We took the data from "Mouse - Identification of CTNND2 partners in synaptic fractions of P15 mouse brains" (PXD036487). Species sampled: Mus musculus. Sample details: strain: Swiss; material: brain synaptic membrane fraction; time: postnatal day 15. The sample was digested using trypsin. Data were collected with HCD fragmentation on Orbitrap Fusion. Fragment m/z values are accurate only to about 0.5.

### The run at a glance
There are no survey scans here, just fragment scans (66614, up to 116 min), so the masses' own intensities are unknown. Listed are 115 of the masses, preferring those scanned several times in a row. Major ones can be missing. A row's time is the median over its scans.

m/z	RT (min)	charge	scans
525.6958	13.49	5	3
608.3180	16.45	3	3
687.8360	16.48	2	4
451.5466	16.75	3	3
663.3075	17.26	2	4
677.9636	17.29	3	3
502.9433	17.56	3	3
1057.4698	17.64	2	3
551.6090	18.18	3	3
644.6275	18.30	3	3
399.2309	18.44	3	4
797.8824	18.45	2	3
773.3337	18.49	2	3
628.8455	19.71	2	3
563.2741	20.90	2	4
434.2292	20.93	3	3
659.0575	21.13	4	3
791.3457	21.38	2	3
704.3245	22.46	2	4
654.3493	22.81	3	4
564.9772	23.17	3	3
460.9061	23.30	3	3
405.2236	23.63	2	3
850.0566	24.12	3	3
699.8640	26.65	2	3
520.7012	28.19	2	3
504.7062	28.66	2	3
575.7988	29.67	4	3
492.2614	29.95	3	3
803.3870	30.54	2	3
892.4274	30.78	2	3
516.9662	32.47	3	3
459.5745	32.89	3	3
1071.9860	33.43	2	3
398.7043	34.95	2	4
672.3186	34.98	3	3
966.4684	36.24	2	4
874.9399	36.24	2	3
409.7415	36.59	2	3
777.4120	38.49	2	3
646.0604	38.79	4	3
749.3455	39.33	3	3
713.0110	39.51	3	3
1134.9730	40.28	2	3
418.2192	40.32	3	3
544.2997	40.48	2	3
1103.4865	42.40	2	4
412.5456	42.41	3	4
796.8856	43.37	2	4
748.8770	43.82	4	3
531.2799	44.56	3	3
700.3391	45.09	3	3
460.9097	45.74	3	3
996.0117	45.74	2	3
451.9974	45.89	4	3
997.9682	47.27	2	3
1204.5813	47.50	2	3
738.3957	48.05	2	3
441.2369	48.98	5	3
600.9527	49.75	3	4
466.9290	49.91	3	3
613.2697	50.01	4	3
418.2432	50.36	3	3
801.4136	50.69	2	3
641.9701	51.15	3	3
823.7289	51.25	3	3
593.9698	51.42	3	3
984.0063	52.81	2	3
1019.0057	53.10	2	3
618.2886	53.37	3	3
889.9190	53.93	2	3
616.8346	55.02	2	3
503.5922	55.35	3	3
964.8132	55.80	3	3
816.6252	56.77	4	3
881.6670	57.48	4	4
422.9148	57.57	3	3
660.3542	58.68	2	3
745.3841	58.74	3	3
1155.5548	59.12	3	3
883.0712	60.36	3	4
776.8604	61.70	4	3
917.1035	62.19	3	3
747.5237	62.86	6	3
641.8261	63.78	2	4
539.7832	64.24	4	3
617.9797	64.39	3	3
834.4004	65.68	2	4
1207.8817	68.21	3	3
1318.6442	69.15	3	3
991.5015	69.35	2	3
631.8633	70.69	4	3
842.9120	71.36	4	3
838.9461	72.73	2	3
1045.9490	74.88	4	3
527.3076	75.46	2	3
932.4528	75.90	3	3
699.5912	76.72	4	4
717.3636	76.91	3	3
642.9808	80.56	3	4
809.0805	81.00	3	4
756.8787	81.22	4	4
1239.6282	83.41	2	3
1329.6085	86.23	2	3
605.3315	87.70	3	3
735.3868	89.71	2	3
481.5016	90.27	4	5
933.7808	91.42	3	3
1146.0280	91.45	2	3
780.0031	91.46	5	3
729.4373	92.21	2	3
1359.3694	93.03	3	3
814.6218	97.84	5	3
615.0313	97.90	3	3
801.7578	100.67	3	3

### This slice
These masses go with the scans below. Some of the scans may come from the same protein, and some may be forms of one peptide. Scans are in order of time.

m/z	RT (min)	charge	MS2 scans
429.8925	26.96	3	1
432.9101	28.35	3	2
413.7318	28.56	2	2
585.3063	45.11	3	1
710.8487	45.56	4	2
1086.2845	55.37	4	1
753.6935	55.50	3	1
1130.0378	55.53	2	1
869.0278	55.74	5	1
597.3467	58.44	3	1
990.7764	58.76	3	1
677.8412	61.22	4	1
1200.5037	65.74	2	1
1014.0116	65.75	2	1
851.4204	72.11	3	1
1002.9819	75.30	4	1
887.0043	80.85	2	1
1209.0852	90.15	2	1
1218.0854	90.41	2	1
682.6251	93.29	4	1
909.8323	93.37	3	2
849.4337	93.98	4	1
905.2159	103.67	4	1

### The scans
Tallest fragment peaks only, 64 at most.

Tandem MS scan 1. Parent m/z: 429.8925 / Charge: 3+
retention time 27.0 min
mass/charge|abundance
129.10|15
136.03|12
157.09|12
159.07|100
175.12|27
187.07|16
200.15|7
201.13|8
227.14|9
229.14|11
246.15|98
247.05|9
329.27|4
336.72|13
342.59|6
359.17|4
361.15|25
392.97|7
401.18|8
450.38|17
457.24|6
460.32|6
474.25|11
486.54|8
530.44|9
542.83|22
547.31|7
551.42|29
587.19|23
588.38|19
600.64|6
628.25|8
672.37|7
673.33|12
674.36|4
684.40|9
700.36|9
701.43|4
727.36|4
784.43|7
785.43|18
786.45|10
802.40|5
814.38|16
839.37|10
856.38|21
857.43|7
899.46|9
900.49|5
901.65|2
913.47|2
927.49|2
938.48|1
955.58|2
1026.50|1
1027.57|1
Ions assigned: y1 +R = 175.12, y2 +A = 246.15, y3 +D = 361.15, y4 +I = 474.25, y9^2+ = 551.42, y10^3+ +V = 401.18, b2 +SV = 187.07, b5 +ERD = 587.19, b6 +L = 700.36, b7 +N = 814.38, b8 +I = 927.49, y1-18 = 157.09, y2-17 = 229.14, y4-17 = 457.24, y8-17 = 955.58, a2 = 159.07
Candidates:
1. SVERDLNIDAR - very strong, 99%
Protein: WD repeat-containing protein 81 (Wdr81, Q5ND34)

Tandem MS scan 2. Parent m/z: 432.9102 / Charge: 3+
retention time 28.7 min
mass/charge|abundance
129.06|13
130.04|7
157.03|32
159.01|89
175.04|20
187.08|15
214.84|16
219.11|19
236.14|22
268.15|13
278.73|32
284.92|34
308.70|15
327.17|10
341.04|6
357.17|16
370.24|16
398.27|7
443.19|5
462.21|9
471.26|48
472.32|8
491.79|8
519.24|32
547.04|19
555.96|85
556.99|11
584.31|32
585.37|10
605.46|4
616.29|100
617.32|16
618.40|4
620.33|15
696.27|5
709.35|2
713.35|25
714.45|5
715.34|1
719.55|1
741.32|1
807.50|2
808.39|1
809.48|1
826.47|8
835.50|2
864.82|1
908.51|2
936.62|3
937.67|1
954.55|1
Ions assigned: y1 +R = 175.04, y3 +WT = 462.21, y4 +G = 519.24, y5 +P = 616.29, y5^2+ = 308.70, y6 +P = 713.35, y6^2+ = 357.17, y7 +L = 826.47, y8^2+ +R = 491.79, y9^2+ +Q = 555.96, y10^2+ +V = 605.46, b2 +SV = 187.08, b4 +QR = 471.26, b4^2+ = 236.14, b5 +L = 584.31, b6^2+ +P = 341.04, b8 +PG = 835.50, y1-18 = 157.03, y6-17 = 696.27, a4 = 443.19, W immonium = 159.01, b4 M+1 = 472.32, b5 M+1 = 585.37, y5 M+1 = 617.32, y6 M+1 = 714.45
Candidates:
1. SVQRLPPGWTR - very strong, 99%
Protein: WD repeat-containing protein 81 (Wdr81, Q5ND34)

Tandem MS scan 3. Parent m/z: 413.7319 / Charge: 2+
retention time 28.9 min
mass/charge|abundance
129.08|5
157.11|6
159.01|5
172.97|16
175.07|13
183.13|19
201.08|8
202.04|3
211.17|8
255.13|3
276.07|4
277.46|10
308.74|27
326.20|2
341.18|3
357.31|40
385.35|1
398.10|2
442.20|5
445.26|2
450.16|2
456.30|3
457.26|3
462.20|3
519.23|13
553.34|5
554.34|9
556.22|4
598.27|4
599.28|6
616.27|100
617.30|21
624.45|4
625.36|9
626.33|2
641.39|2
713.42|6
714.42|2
Compared with scan 2, this peptide measures about 470.26 Da lighter. The peaks in common include scan 2's y1, y3, y4, y5, y5^2+, y6 and y6^2+.
Ions assigned: y1 +R = 175.07, y2 +T = 276.07, y3 +W = 462.20, y4 +G = 519.23, y5 +P = 616.27, y5^2+ = 308.74, y6 +P = 713.42, y6^2+ = 357.31, b2 +LP = 211.17, y1-18 = 157.11, y3-17 = 445.26, y5-18 = 598.27, y5-17 = 599.28, a2 = 183.13, W immonium = 159.01, y5 M+1 = 617.30, y6 M+1 = 714.42
Candidates:
1. LPPGWTR - very strong, 99%
Protein: WD repeat-containing protein 81 (Wdr81, Q5ND34)

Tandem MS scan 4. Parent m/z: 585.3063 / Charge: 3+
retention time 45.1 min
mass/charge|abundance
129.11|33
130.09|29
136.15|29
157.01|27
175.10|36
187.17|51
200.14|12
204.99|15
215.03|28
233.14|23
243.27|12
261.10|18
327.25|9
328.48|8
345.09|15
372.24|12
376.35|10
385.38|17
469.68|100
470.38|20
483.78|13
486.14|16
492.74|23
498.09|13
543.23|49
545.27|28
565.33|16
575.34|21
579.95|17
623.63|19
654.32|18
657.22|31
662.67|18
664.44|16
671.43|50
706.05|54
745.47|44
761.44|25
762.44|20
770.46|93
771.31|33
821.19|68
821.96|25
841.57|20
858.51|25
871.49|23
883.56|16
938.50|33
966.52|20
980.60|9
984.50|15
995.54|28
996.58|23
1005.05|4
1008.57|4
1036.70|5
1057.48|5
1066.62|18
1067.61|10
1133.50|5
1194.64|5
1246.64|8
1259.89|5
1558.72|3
Ions assigned: y1 +R = 175.10, y4 +ELQ = 545.27, y6 +SL = 745.47, y7 +L = 858.51, y8 +H = 995.54, y8^2+ = 498.09, y9 +A = 1066.62, y10 +Q = 1194.64, y11^2+ +E = 662.67, y12^2+ +S = 706.05, y13^2+ +E = 770.46, y14^2+ +T = 821.19, b2 +LT = 215.03, y1-18 = 157.01, y13-18^2+ = 761.44, a2 = 187.17, y9 M+1 = 1067.61
Candidates:
1. LTESEQAHLSLELQR - very strong, 99%
Protein: Nuclear receptor-binding factor 2 (Nrbf2, Q8VCQ3)

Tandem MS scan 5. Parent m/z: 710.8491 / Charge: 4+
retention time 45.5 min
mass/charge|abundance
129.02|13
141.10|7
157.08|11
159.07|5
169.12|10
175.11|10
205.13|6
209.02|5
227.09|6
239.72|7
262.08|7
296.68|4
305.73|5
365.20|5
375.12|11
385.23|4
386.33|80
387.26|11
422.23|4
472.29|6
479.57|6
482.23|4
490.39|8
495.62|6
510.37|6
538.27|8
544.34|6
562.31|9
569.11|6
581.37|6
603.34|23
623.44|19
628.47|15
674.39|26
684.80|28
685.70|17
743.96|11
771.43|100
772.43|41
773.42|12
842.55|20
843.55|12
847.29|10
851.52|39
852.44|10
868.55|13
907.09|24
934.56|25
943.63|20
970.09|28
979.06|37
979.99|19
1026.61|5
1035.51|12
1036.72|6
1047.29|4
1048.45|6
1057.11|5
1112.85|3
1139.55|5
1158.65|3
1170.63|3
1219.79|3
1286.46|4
Ions assigned: y1 +R = 175.11, y3 +SI = 375.12, y4 +D = 490.39, y5 +L = 603.34, y6 +A = 674.39, y7 +P = 771.43, y7^2+ = 386.33, y11 = 1139.55, y18^3+ = 628.47, b2 +HA = 209.02, b5^2+ +YHT = 305.73, b15^2+ = 851.52, b17^2+ +PS = 943.63, b18^2+ +A = 979.06, b19^2+ +L = 1035.51, y1-18 = 157.08, y4-18 = 472.29, b15-18^2+ = 842.55, b17-18^2+ = 934.56, b18-18^2+ = 970.09, y7 M+1 = 772.43
Candidates:
1. HAYHTYGQPYSHSTAPSALPALDSIR - very strong, 99%
Protein: WD repeat-containing protein 81 (Wdr81, Q5ND34)

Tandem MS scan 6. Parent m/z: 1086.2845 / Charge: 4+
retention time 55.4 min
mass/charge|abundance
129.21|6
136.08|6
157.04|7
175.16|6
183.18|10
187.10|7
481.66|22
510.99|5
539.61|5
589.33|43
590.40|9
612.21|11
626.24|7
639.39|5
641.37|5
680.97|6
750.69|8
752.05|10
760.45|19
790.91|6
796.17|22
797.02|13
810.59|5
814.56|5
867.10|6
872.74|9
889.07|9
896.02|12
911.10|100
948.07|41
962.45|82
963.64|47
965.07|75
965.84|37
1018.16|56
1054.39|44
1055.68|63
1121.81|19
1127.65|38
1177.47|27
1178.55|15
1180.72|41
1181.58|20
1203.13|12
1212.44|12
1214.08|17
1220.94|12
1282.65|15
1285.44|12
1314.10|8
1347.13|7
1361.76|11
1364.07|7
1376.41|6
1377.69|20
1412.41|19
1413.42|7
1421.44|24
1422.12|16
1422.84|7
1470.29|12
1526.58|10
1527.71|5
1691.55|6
Ions assigned: y1 +R = 175.16, y5 = 589.33, y8 +PYI = 962.45, y8^2+ = 481.66, y10 +SQ = 1177.47, y25^2+ = 1376.41, b14^2+ = 760.45, b15^2+ +A = 796.17, b21^2+ = 1127.65, b23^2+ +DA = 1220.94, b24^2+ +E = 1285.44, b25^2+ +G = 1314.10, b26^2+ +Q = 1377.69, b27^2+ +S = 1421.44, b27^3+ = 948.07, b29^2+ +PL = 1526.58, b29^3+ = 1018.16, b30^3+ +L = 1055.68, b34^3+ = 1214.08, y1-18 = 157.04, b2-17 = 183.18, b20-18^2+ or b20-17^2+ = 1054.39, Y immonium = 136.08, y5 M+1 = 590.40, y8 M+1 = 963.64, y10 M+1 = 1178.55
Candidates:
1. AQQSTERDGAPHLQAPPRPSEDAEGQSPLLSQPYIPSTER with an M+1 precursor - strong, 85%
Protein: Nuclear receptor-binding factor 2 (Nrbf2, Q8VCQ3)

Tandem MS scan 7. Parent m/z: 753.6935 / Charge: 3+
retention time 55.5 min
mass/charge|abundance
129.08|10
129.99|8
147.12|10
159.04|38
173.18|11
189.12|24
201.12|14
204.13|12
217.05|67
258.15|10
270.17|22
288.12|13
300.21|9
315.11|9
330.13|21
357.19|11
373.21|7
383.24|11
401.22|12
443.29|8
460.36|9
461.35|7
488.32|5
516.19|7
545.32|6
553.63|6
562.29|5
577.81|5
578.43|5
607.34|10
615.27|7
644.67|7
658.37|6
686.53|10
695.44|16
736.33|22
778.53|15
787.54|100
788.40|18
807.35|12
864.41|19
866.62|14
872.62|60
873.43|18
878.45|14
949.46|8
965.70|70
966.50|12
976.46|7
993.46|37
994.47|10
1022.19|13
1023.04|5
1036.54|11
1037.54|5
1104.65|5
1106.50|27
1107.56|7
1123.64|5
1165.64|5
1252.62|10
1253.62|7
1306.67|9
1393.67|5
Ions assigned: y1 +K = 147.12, y4 +TWQ = 562.29, y6 +SS = 736.33, y7 +A = 807.35, y8 +A = 878.45, y9 +A = 949.46, y10 +S = 1036.54, y11 +E = 1165.64, y12 +S = 1252.62, y13^2+ +H = 695.44, y15^2+ +PS = 787.54, y17^2+ +GL = 872.62, y18^2+ +W = 965.70, y19^2+ +L = 1022.19, b2 +SE = 217.05, b3 +L = 330.13, b4 +W = 516.19, y1-18 = 129.08, y2-17 = 258.15, y3-18 = 443.29, y15-18^2+ = 778.53, a2 = 189.12, a4 = 488.32, a6 = 658.37, W immonium = 159.04, y10 M+1 = 1037.54, y12 M+1 = 1253.62
Candidates:
1. SELWGLPSHSESAAASSTWQK - very strong, 99%
Protein: Nuclear receptor-binding factor 2 (Nrbf2, Q8VCQ3)

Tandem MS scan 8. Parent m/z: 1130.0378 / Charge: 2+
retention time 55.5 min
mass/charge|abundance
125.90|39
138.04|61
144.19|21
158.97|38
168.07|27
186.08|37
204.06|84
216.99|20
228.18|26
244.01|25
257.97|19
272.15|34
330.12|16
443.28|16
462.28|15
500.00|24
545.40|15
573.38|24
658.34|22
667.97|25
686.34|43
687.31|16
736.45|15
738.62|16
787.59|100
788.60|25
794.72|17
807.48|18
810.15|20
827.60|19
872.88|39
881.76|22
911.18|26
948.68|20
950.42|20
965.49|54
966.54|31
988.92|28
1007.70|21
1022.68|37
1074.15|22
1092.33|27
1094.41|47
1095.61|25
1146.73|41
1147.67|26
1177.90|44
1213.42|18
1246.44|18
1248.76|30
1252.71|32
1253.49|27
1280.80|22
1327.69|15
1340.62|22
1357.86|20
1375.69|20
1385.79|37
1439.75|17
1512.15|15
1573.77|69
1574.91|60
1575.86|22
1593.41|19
Same neutral mass as scan 7, in a different charge state and at about the same time. Shared peaks include that scan's b2, b3, y6, y7, y12, y15^2+, y17^2+ and y18^2+.
Ions assigned: y6 = 736.45, y7 +A = 807.48, y12 = 1252.71, y15 +PSH = 1573.77, y15^2+ = 787.59, y17^2+ +GL = 872.88, y18^2+ +W = 965.49, b2 +SE = 216.99, b3 +L = 330.12, b5 +WG = 573.38, b6 +L = 686.34, b9 +PSH = 1007.70, b10 +S = 1094.41, y3-18 = 443.28, a6 = 658.34, a5 or y4-17 = 545.40, W immonium = 158.97, b6 M+1 = 687.31, y15 M+1 = 1574.91
Candidates:
1. SELWGLPSHSESAAASSTWQK - very strong, 99%
Protein: Nuclear receptor-binding factor 2 (Nrbf2, Q8VCQ3)

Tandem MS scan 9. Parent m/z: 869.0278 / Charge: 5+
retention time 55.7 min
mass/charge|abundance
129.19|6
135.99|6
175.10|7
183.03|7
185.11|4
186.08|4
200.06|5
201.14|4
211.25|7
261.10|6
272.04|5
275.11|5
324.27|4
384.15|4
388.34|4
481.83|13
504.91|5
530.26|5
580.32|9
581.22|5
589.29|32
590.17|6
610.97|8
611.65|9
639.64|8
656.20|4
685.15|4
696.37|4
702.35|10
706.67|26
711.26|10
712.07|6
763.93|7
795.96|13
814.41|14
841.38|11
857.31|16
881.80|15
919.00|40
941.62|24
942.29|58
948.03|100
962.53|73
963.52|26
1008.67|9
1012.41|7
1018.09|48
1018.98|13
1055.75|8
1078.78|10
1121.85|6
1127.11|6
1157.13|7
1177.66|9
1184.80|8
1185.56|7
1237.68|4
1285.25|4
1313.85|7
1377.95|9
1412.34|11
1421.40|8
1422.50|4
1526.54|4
Ions assigned: y1 +R = 175.10, y5 = 589.29, y6 +I = 702.35, y8 +PY = 962.53, y8^2+ = 481.83, y10 +SQ = 1177.66, y26^3+ = 941.62, b2 +AQ = 200.06, b13^2+ = 696.37, b15^2+ +QA = 795.96, b23^3+ = 814.41, b24^2+ +E = 1285.25, b24^3+ = 857.31, b25^2+ +G = 1313.85, b26^2+ +Q = 1377.95, b26^3+ = 919.00, b27^2+ +S = 1421.40, b27^3+ = 948.03, b29^2+ +PL = 1526.54, b29^3+ = 1018.09, y3-17 = 388.34, b2-17 = 183.03, Y immonium = 135.99, y5 M+1 = 590.17, y8 M+1 = 963.52
Candidates:
1. AQQSTERDGAPHLQAPPRPSEDAEGQSPLLSQPYIPSTER - strong, 90%
Protein: Nuclear receptor-binding factor 2 (Nrbf2, Q8VCQ3)

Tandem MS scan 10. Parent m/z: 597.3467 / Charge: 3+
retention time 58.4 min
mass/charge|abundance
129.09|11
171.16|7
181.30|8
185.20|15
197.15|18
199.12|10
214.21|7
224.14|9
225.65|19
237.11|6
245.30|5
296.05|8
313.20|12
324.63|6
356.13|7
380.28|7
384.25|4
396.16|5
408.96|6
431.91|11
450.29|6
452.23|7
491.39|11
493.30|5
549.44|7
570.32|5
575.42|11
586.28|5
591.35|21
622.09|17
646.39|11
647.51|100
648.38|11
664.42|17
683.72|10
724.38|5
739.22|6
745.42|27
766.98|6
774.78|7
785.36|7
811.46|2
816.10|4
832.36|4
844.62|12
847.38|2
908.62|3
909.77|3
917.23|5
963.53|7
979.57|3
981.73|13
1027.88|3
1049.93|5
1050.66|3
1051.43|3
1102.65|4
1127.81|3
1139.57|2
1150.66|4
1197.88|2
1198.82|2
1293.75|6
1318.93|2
Ions assigned: y5 = 575.42, y6 +A = 646.39, y7 +V = 745.42, y8 +V = 844.62, y9 +H = 981.73, y9^2+ = 491.39, y11 +GT = 1139.57, y11^2+ = 570.32, y13 +PG = 1293.75, y13^2+ = 647.51, y13^3+ = 431.91, b3 +QLA = 313.20, b2-18 = 224.14, a2 = 214.21, prec-18^3+ = 591.35
Candidates:
1. QLALAPGGTHVVALVSTR - very strong, 99%
Protein: WD repeat-containing protein 81 (Wdr81, Q5ND34)

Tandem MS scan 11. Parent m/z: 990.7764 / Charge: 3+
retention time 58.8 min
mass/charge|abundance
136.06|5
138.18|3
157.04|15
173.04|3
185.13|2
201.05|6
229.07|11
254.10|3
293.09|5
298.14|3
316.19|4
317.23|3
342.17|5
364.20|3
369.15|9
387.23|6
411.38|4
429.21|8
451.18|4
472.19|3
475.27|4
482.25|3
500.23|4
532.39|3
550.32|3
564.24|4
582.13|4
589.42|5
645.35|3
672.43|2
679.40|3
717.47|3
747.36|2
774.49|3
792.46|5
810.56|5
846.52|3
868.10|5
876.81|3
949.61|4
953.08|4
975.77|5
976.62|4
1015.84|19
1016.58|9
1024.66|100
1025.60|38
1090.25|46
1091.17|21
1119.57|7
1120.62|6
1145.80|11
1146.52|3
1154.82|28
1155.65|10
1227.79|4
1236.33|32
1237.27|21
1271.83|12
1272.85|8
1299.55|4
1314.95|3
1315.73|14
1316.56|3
Ions assigned: y5 = 475.27, y6 +N = 589.42, y7 +K = 717.47, y8 +E = 846.52, y11 +GSE = 1119.57, y15^2+ = 810.56, y16^2+ +D = 868.10, y19^2+ +PSE = 1024.66, y20^2+ +M = 1090.25, y21^2+ +E = 1154.82, y22^2+ +Y = 1236.33, y23^2+ +A = 1271.83, y24^2+ +S = 1314.95, b2 +LD = 229.07, b3 +L = 342.17, b4 +S = 429.21, b5 +A = 500.23, b7 +YE = 792.46, b5-18 = 482.25, b6-18 = 645.35, a2 = 201.05, y19-17^2+ or y19-18^2+ = 1015.84, y21-18^2+ or y21-17^2+ = 1145.80, Y immonium = 136.06
Candidates:
1. LDLSAYEMPSEDENQEGSEEKNGTGIK - very strong, 99%
Protein: WD repeat-containing protein 81 (Wdr81, Q5ND34)

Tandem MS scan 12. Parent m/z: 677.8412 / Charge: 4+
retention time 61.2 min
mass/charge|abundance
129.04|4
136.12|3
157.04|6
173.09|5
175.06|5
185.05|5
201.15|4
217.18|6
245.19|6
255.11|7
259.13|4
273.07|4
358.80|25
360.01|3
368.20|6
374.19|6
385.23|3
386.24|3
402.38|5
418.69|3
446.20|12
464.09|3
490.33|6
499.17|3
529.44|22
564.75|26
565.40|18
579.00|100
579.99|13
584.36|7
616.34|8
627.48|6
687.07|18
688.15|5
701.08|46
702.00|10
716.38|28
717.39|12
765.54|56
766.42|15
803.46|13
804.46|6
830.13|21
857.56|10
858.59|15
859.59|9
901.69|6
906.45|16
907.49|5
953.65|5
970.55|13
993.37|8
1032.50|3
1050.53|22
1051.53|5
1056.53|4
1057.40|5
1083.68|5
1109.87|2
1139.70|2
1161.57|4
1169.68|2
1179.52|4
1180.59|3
Ions assigned: y1 +R = 175.06, y4 +TLT = 490.33, y6 +PE = 716.38, y6^2+ = 358.80, y7 +S = 803.46, y7^2+ = 402.38, y8 +C = 906.45, y9 +S = 993.37, y10 +G = 1050.53, y11 +E = 1179.52, b10^2+ = 529.44, b11^2+ +V = 579.00, b12^2+ +P = 627.48, b13^2+ +F = 701.08, b14^2+ +E = 765.54, b15^2+ +E = 830.13, b16^2+ +G = 858.59, b18^2+ +SC = 953.65, y2-17 = 259.13, y10-18 = 1032.50, y11-18 = 1161.57, b11-17 = 1139.70, a1 = 129.04, Y immonium = 136.12, y6 M+1 = 717.39, y7 M+1 = 804.46, y8 M+1 = 907.49, y10 M+1 = 1051.53, y11 M+1 = 1180.59
Candidates:
1. RRLSYPLGGGVPFEEGSCSPETLTR - very strong, 99%
Protein: WD repeat-containing protein 81 (Wdr81, Q5ND34)

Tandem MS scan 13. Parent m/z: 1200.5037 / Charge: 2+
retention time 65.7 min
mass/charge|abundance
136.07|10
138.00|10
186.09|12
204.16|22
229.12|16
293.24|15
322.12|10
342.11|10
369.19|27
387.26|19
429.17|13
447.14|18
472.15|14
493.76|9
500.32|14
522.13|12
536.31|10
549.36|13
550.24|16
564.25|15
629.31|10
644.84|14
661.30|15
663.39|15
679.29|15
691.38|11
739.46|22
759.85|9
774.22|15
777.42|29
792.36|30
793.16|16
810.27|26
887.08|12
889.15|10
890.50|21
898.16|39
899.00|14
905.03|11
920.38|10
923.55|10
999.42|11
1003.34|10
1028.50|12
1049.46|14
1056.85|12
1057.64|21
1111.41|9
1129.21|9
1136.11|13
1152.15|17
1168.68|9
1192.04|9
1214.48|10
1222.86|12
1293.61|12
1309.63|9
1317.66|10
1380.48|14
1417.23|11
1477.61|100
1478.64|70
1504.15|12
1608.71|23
Against scan 11, the neutral mass is about 570.31 Da lighter. Recurring here: scan 11's b2, b3, b4, b5 and b7. Shifted by that mass, divided by the ion's charge: scan 11's y11 to 549.36 (y5 here), y19^2+ to 739.46 (y13^2+ here).
Ions assigned: y5 = 549.36, y8 +NQE = 920.38, y9 +E = 1049.46, y11 +ED = 1293.61, y12 +S = 1380.48, y13 +P = 1477.61, y13^2+ = 739.46, y14 +M = 1608.71, b2 +LD = 229.12, b3 +L = 342.11, b4 +S = 429.17, b5 +A = 500.32, b6 +Y = 663.39, b7 +E = 792.36, b8 +M = 923.55, y3-18 = 387.26, y6-17 = 661.30, Y immonium = 136.07, y13 M+1 = 1478.64
Candidates:
1. LDLSAYEMPSEDENQEGSEEK - very strong, 99%
Protein: WD repeat-containing protein 81 (Wdr81, Q5ND34)

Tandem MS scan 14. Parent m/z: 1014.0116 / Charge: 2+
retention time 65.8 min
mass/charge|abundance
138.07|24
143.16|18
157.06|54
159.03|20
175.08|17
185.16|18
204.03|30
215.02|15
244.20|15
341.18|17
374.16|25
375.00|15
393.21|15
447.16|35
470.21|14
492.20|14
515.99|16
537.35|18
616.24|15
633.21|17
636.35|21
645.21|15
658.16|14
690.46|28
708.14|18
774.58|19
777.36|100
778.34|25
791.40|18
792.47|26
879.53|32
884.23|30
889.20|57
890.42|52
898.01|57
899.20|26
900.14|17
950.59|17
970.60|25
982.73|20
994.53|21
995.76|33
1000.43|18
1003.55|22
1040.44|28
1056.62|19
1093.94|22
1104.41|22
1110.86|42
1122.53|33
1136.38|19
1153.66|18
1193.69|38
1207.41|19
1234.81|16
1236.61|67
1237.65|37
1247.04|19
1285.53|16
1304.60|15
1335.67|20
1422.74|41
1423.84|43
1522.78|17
Ions assigned: y1 +R = 175.08, y3 +AQ = 374.16, y4 +Y = 537.35, y5 +V = 636.35, y7 +GV = 792.47, y8 +S = 879.53, y9 +D = 994.53, y10 +Q = 1122.53, y11 +N = 1236.61, y12 +V = 1335.67, y13 +S = 1422.74, b2 +AL = 185.16, b8 = 791.40, b4-18 = 341.18, a2 = 157.06, a3 = 244.20, y11 M+1 = 1237.65, y13 M+1 = 1423.84
Candidates:
1. ALSSFVSVNQDSGVVYAQR - very strong, 99%
Protein: Pcdhgb7 protein (Pcdhgb7, Q6NXY6)

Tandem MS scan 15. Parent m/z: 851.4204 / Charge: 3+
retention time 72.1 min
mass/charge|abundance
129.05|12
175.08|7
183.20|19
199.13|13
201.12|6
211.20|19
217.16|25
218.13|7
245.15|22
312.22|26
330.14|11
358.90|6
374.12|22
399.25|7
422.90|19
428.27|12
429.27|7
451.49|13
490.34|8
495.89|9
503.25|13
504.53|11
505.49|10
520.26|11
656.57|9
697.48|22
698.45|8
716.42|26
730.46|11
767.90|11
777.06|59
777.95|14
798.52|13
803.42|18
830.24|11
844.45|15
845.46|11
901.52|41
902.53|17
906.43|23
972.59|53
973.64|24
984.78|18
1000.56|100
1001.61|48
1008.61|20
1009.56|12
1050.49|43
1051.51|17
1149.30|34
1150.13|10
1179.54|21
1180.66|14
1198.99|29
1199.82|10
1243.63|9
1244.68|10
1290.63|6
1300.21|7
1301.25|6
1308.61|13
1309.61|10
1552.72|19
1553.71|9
Relative to scan 12, the neutral mass is about 156.10 Da lighter. Shared peaks include scan 12's y1, y4, y6, y6^2+, y7, y8, y10 and y11. Moved by the same mass, divided by the ion's charge: scan 12's b10^2+ to 451.49 (b9^2+ here).
Ions assigned: y1 +R = 175.08, y4 +TLT = 490.34, y6 +PE = 716.42, y6^2+ = 358.90, y7 +S = 803.42, y8 +C = 906.43, y10 +GS = 1050.49, y11 +E = 1179.54, y12 +E = 1308.61, y14 +PF = 1552.72, y14^2+ = 777.06, y23^2+ = 1198.99, b4 = 520.26, b6 +PL = 730.46, b8 +GG = 844.45, b8^2+ = 422.90, b9 +G = 901.52, b9^2+ = 451.49, b10 +V = 1000.56, b12 +PF = 1244.68, y12-18 = 1290.63, y14-18^2+ = 767.90, b4-17 = 503.25, a1 = 129.05, a10 = 972.59, b8 M+1 = 845.46, b9 M+1 = 902.53, b10 M+1 = 1001.61, y10 M+1 = 1051.51, y11 M+1 = 1180.66, y12 M+1 = 1309.61, y14 M+1 = 1553.71
Candidates:
1. RLSYPLGGGVPFEEGSCSPETLTR - very strong, 99%
Protein: WD repeat-containing protein 81 (Wdr81, Q5ND34)

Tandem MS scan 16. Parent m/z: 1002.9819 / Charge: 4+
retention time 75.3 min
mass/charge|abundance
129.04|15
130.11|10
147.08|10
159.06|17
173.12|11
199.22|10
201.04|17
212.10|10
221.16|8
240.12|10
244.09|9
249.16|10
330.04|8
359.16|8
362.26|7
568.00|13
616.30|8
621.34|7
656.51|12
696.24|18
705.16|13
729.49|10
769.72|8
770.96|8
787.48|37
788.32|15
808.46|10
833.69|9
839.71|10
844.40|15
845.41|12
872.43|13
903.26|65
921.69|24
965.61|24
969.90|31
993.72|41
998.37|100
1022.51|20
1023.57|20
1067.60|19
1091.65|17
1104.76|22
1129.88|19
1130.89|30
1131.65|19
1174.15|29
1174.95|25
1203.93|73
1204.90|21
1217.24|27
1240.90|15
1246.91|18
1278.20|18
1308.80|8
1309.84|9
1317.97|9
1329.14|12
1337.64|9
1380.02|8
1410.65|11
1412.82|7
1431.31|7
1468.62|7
Ions assigned: y1 +K = 147.08, y15^2+ = 787.48, y18^2+ +WGL = 965.61, y23^3+ = 839.71, y25^3+ +FV = 921.69, y31^3+ = 1130.89, y32^3+ +E = 1174.15, b4 = 359.16, b5^2+ +K = 244.09, b6 +E = 616.30, b7 +L = 729.49, b8 +D = 844.40, b13^2+ = 696.24, b22^2+ = 1217.24, b3-18 = 212.10, y17^2+ or y24^3+ = 872.43
Candidates:
1. GTAEKELDVDADFVEKSELWGLPSHSESAAASSTWQK with an M+3 precursor - strong, 90%
Protein: Nuclear receptor-binding factor 2 (Nrbf2, Q8VCQ3)

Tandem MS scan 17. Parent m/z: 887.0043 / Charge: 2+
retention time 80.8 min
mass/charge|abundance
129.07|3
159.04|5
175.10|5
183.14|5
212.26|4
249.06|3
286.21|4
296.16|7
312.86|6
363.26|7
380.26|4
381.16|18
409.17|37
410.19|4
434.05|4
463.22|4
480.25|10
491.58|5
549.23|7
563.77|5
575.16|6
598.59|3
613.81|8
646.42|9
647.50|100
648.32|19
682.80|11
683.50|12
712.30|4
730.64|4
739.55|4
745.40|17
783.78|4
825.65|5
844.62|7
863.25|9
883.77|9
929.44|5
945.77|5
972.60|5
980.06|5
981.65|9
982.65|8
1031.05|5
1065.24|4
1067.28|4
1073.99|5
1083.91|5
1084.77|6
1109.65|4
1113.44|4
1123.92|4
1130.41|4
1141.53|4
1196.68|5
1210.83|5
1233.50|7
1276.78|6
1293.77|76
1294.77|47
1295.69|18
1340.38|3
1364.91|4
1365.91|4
Relative to scan 10, the neutral mass is about 17.02 Da lighter. Shared peaks include that scan's y6, y7, y8, y9, y13 and y13^2+. Moved by the same mass: that scan's b3 to 296.16.
Ions assigned: y1 +R = 175.10, y3 +ST = 363.26, y6 +ALV = 646.42, y7 +V = 745.40, y8 +V = 844.62, y9 +H = 981.65, y12 +GGT = 1196.68, y13 +P = 1293.77, y13^2+ = 647.50, y14 +A = 1364.91, y14^2+ = 682.80, y15^2+ +L = 739.55, b3 +[-17.0265]-QLA = 296.16, b4 +L = 409.17, b5 +A = 480.25, b10 = 929.44, y13-17 = 1276.78, b5-17 = 463.22, b12-18 = 1109.65, a4 = 381.16, a6 = 549.23, b4 M+1 = 410.19, y13 M+1 = 1294.77, y14 M+1 = 1365.91
Candidates:
1. [-17.0265]-QLALAPGGTHVVALVSTR - very strong, 99%
Protein: WD repeat-containing protein 81 (Wdr81, Q5ND34)

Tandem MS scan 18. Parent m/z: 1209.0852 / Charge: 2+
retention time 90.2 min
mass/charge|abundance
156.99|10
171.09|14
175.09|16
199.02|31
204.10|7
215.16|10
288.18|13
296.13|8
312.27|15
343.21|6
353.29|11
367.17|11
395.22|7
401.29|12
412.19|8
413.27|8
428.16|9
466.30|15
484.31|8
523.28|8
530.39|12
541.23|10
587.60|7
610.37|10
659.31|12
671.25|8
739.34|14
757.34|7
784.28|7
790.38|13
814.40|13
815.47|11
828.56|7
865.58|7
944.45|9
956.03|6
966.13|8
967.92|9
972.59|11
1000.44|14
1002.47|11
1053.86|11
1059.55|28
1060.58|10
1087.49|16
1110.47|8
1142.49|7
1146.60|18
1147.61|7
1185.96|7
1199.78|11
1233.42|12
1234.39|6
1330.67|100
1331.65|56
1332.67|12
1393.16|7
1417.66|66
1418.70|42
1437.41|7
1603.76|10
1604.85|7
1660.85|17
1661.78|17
Ions assigned: y1 +R = 175.09, y2 +L = 288.18, y3 +L = 401.29, y4 +E = 530.39, y5 +E = 659.31, y6 +M = 790.38, y8 +PD = 1002.47, y9 +G = 1059.55, y10 +S = 1146.60, y11 +S = 1233.42, y12 +P = 1330.67, y13 +S = 1417.66, y14 +W = 1603.76, y15 +G = 1660.85, y18^2+ +GSE = 967.92, y21^2+ +LTA = 1110.47, b2 +VV = 199.02, b3 +L = 312.27, b4 +T = 413.27, b5 +A = 484.31, b6 +G = 541.23, b8 +SE = 757.34, b9 +G = 814.40, b10 +W = 1000.44, b11 +S = 1087.49, b4-18 = 395.22, b5-18 = 466.30, b6-18 = 523.28, b7-18 = 610.37, b8-18 = 739.34, a2 = 171.09, a10 = 972.59, y9 M+1 = 1060.58, y10 M+1 = 1147.61, y11 M+1 = 1234.39, y12 M+1 = 1331.65, y13 M+1 = 1418.70, y14 M+1 = 1604.85, y15 M+1 = 1661.78
Candidates:
1. VVLTAGSEGWSPSSGPDMEELLR - very strong, 99%
Protein: WD repeat-containing protein 81 (Wdr81, Q5ND34)

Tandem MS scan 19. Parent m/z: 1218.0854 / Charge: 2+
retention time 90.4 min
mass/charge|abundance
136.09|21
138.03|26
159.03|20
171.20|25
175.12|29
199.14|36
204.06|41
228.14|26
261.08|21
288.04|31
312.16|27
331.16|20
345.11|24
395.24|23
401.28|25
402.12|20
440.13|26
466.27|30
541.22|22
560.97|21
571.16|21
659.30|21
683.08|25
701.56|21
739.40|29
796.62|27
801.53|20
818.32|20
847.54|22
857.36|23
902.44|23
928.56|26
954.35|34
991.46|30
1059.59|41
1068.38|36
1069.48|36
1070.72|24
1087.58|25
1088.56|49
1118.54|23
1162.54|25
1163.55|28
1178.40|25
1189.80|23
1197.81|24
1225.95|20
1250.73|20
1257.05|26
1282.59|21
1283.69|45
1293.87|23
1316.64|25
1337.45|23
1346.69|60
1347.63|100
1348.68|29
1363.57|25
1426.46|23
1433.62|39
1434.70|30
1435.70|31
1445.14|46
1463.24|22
Ions assigned: y1 +R = 175.12, y2 +L = 288.04, y3 +L = 401.28, y5 +EE = 659.30, y10 = 1162.54, y12 +PS = 1346.69, y13 +S = 1433.62, b2 +VV = 199.14, b3 +L = 312.16, b6 +TAG = 541.22, b11 = 1087.58, y14-18^2+ = 801.53, b4-18 = 395.24, b5-18 = 466.27, b8-18 = 739.40, b11-18 = 1069.48, a2 = 171.20, W immonium = 159.03, y13 M+1 = 1434.70
Candidates:
1. VVLTAGSEGWSPSSGPDM[+15.9949]EELLR with an M+2 precursor - strong, 90%
Protein: WD repeat-containing protein 81 (Wdr81, Q5ND34)

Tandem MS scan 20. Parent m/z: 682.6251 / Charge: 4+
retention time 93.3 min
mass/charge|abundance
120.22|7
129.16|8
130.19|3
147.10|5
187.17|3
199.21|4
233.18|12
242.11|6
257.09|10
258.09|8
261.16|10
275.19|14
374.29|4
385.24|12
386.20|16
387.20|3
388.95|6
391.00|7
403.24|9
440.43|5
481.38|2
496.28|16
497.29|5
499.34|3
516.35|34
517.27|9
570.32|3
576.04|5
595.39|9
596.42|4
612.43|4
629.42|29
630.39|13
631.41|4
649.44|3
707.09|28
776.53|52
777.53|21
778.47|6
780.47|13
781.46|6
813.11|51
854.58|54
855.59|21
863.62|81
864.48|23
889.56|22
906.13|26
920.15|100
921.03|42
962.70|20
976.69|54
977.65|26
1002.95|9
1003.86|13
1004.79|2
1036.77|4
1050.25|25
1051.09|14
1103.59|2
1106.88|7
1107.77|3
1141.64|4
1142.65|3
Ions assigned: y1 +K = 147.10, y2 +Q = 275.19, y3 +Q = 403.24, y4 +L = 516.35, y5 +L = 629.42, y6 +F = 776.53, y6^2+ = 388.95, y7 +L = 889.56, y9 +TL = 1103.59, y17^2+ = 1002.95, b4 = 496.28, b5 +V = 595.39, b7 +QG = 780.47, b8^2+ +V = 440.43, b10 +FD = 1141.64, b14^2+ = 813.11, b15^2+ +T = 863.62, b16^2+ +L = 920.15, b17^2+ +L = 976.69, b18^2+ +F = 1050.25, b19^2+ +L = 1106.88, y2-18 = 257.09, y3-18 = 385.24, y3-17 = 386.20, y4-17 = 499.34, y5-17 = 612.43, b15-18^2+ = 854.58, a1 or y1-18 = 129.16, b12^2+ or y12-18^2+ = 707.09, F immonium = 120.22, y3-17 M+1 = 387.20, b4 M+1 = 497.29, y4 M+1 = 517.27, b5 M+1 = 596.42, y5 M+1 = 630.39, y6 M+1 = 777.53, b7 M+1 = 781.46, b10 M+1 = 1142.65
Candidates:
1. RLPEVQGVFDRDPDTLLFLLQQK - very strong, 99%
Protein: Nuclear receptor-binding factor 2 (Nrbf2, Q8VCQ3)

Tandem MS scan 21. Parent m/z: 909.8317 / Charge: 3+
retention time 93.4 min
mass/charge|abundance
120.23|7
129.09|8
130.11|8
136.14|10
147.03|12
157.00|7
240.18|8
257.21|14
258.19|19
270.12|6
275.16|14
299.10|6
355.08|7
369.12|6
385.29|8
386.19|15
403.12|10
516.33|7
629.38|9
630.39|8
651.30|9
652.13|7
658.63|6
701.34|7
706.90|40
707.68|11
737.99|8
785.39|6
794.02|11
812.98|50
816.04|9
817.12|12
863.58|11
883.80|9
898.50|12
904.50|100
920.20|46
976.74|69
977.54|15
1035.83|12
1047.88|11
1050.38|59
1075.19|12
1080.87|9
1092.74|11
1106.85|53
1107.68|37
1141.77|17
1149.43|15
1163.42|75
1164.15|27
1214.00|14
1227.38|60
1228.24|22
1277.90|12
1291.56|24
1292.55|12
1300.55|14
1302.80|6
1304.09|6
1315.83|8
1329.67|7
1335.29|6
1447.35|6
The same neutral mass as scan 20, at another charge and at about the same time. Recurring here: that scan's b17^2+, b18^2+, b19^2+, y1, y2, y3, y4 and y5.
Ions assigned: y1 +K = 147.03, y2 +Q = 275.16, y3 +Q = 403.12, y4 +L = 516.33, y5 +L = 629.38, y11 = 1315.83, y11^2+ = 658.63, y13^2+ +RD = 794.02, b2 +RL = 270.12, b10 = 1141.77, b12^2+ +RD = 706.90, b14^2+ +PD = 812.98, b15^2+ +T = 863.58, b16^2+ +L = 920.20, b17^2+ +L = 976.74, b18^2+ +F = 1050.38, b19^2+ +L = 1106.85, b20^2+ +L = 1163.42, b21^2+ +Q = 1227.38, b22^2+ +Q = 1291.56, y2-18 = 257.21, y2-17 = 258.19, y3-18 = 385.29, y3-17 = 386.19, a1 or y1-18 = 129.09, F immonium = 120.23
Candidates:
1. RLPEVQGVFDRDPDTLLFLLQQK - very strong, 99%
Protein: Nuclear receptor-binding factor 2 (Nrbf2, Q8VCQ3)

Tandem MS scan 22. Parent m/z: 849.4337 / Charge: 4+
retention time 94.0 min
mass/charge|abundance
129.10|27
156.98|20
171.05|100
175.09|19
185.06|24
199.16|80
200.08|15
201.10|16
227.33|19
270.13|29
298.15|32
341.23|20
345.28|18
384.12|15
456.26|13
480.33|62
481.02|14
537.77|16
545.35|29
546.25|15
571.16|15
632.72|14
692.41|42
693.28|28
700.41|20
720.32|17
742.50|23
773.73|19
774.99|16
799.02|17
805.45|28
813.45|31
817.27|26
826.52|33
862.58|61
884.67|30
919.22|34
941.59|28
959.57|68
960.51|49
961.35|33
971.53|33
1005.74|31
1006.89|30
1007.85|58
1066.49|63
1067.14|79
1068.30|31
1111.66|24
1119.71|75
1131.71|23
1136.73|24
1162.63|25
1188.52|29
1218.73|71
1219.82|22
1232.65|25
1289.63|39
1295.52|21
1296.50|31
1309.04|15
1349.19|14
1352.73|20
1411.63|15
Ions assigned: y1 +R = 175.09, y3 +GL = 345.28, y5 +SL = 545.35, y6 +F = 692.41, y7 +L = 805.45, y8 +G = 862.58, y9 +P = 959.57, y9^2+ = 480.33, y10^2+ +D = 537.77, y12 +AS = 1232.65, y30^3+ = 1066.49, b2 +VV = 199.16, b3 +A = 270.13, b12 = 1136.73, b23^2+ = 1218.73, b25^2+ +PG = 1295.52, a2 = 171.05, a4 = 341.23, a5 = 456.26, y9-18 or y26-18^3+ = 941.59, y27^3+ or y18-18^2+ = 971.53, y9 M+1 = 960.51
Candidates:
1. VVAVDADSGHNAWLSYHVLQASDPGLFSLGLR - strong, 90%
Protein: Pcdhgb7 protein (Pcdhgb7, Q6NXY6)

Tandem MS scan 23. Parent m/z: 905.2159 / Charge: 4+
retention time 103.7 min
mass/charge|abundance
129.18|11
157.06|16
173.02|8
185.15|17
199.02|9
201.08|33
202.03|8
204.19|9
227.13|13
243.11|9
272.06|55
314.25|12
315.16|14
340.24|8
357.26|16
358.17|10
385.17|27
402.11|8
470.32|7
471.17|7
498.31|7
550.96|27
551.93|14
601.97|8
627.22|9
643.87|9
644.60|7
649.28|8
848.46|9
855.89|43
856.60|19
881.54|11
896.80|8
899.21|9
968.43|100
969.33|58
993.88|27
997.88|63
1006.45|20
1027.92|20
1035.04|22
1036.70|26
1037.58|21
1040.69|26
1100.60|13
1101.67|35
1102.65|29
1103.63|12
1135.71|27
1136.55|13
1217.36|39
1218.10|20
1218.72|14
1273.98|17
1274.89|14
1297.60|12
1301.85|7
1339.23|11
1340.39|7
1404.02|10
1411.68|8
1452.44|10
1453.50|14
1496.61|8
Ions assigned: y3 +PAK = 315.16, y4 +S = 402.11, y8 = 848.46, y10 +HD = 1100.60, y10^2+ = 550.96, y18^2+ = 1036.70, y20^2+ +VV = 1135.71, y21^2+ +Y = 1217.36, y22^2+ +L = 1273.98, y23^2+ +M = 1339.23, y24^2+ +E = 1404.02, y25^2+ +P = 1452.44, y26^3+ +S = 997.88, y27^3+ +E = 1040.69, b2 +AE = 201.08, b3 +A = 272.06, b4 +L = 385.17, b5 +L = 498.31, b6 +E = 627.22, b9^2+ +SPE = 471.17, b29^3+ = 1101.67, b16-18^2+ = 881.54, a2 = 173.02, a5 = 470.32, y17^2+ or y25^3+ = 968.43
Candidates:
1. AEALLESPEMLYVVHPYVQFSLHDVVTFSPAK with an M+1 precursor - very strong, 99%
Protein: WD repeat-containing protein 81 (Wdr81, Q5ND34)

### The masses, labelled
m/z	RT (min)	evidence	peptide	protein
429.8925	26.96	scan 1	SVERDLNIDAR	Wdr81
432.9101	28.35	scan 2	SVQRLPPGWTR	Wdr81
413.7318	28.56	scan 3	LPPGWTR	Wdr81
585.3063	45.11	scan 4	LTESEQAHLSLELQR	Nrbf2
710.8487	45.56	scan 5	HAYHTYGQPYSHSTAPSALPALDSIR	Wdr81
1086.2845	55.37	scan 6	AQQSTERDGAPHLQAPPRPSEDAEGQSPLLSQPYIPSTER with an M+1 precursor	Nrbf2
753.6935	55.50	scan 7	SELWGLPSHSESAAASSTWQK	Nrbf2
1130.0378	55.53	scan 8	SELWGLPSHSESAAASSTWQK	Nrbf2
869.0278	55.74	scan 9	AQQSTERDGAPHLQAPPRPSEDAEGQSPLLSQPYIPSTER	Nrbf2
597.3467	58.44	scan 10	QLALAPGGTHVVALVSTR	Wdr81
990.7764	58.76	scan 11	LDLSAYEMPSEDENQEGSEEKNGTGIK	Wdr81
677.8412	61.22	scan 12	RRLSYPLGGGVPFEEGSCSPETLTR	Wdr81
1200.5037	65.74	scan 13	LDLSAYEMPSEDENQEGSEEK	Wdr81
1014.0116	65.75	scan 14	ALSSFVSVNQDSGVVYAQR	Pcdhgb7
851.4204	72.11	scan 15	RLSYPLGGGVPFEEGSCSPETLTR	Wdr81
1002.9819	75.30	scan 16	GTAEKELDVDADFVEKSELWGLPSHSESAAASSTWQK with an M+3 precursor	Nrbf2
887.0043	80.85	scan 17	[-17.0265]-QLALAPGGTHVVALVSTR	Wdr81
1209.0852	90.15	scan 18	VVLTAGSEGWSPSSGPDMEELLR	Wdr81
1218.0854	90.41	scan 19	VVLTAGSEGWSPSSGPDM[+15.9949]EELLR with an M+2 precursor	Wdr81
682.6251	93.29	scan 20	RLPEVQGVFDRDPDTLLFLLQQK	Nrbf2
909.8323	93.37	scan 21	RLPEVQGVFDRDPDTLLFLLQQK	Nrbf2
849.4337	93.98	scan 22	VVAVDADSGHNAWLSYHVLQASDPGLFSLGLR	Pcdhgb7
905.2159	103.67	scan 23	AEALLESPEMLYVVHPYVQFSLHDVVTFSPAK with an M+1 precursor	Wdr81

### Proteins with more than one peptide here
- Scans 1, 2, 3, 5, 10, 11, 12, 13, 15, 17, 18, 19 and 23: 11 peptides of WD repeat-containing protein 81 (Wdr81, Q5ND34). These scans cover residues 10-61, 92-102, 111-135, 151-176, 219-250 and 299-325 of its 1934 residues.
- Scans 4, 6, 7, 8, 9, 16, 20 and 21: 5 peptides of Nuclear receptor-binding factor 2 (Nrbf2, Q8VCQ3). These scans cover residues 47-61, 86-148 and 209-245 of its 287 residues.
- Scans 14 and 22: 2 peptides of Pcdhgb7 protein (Pcdhgb7, Q6NXY6). These scans cover residues 500-518 and 591-622 of its 931 residues.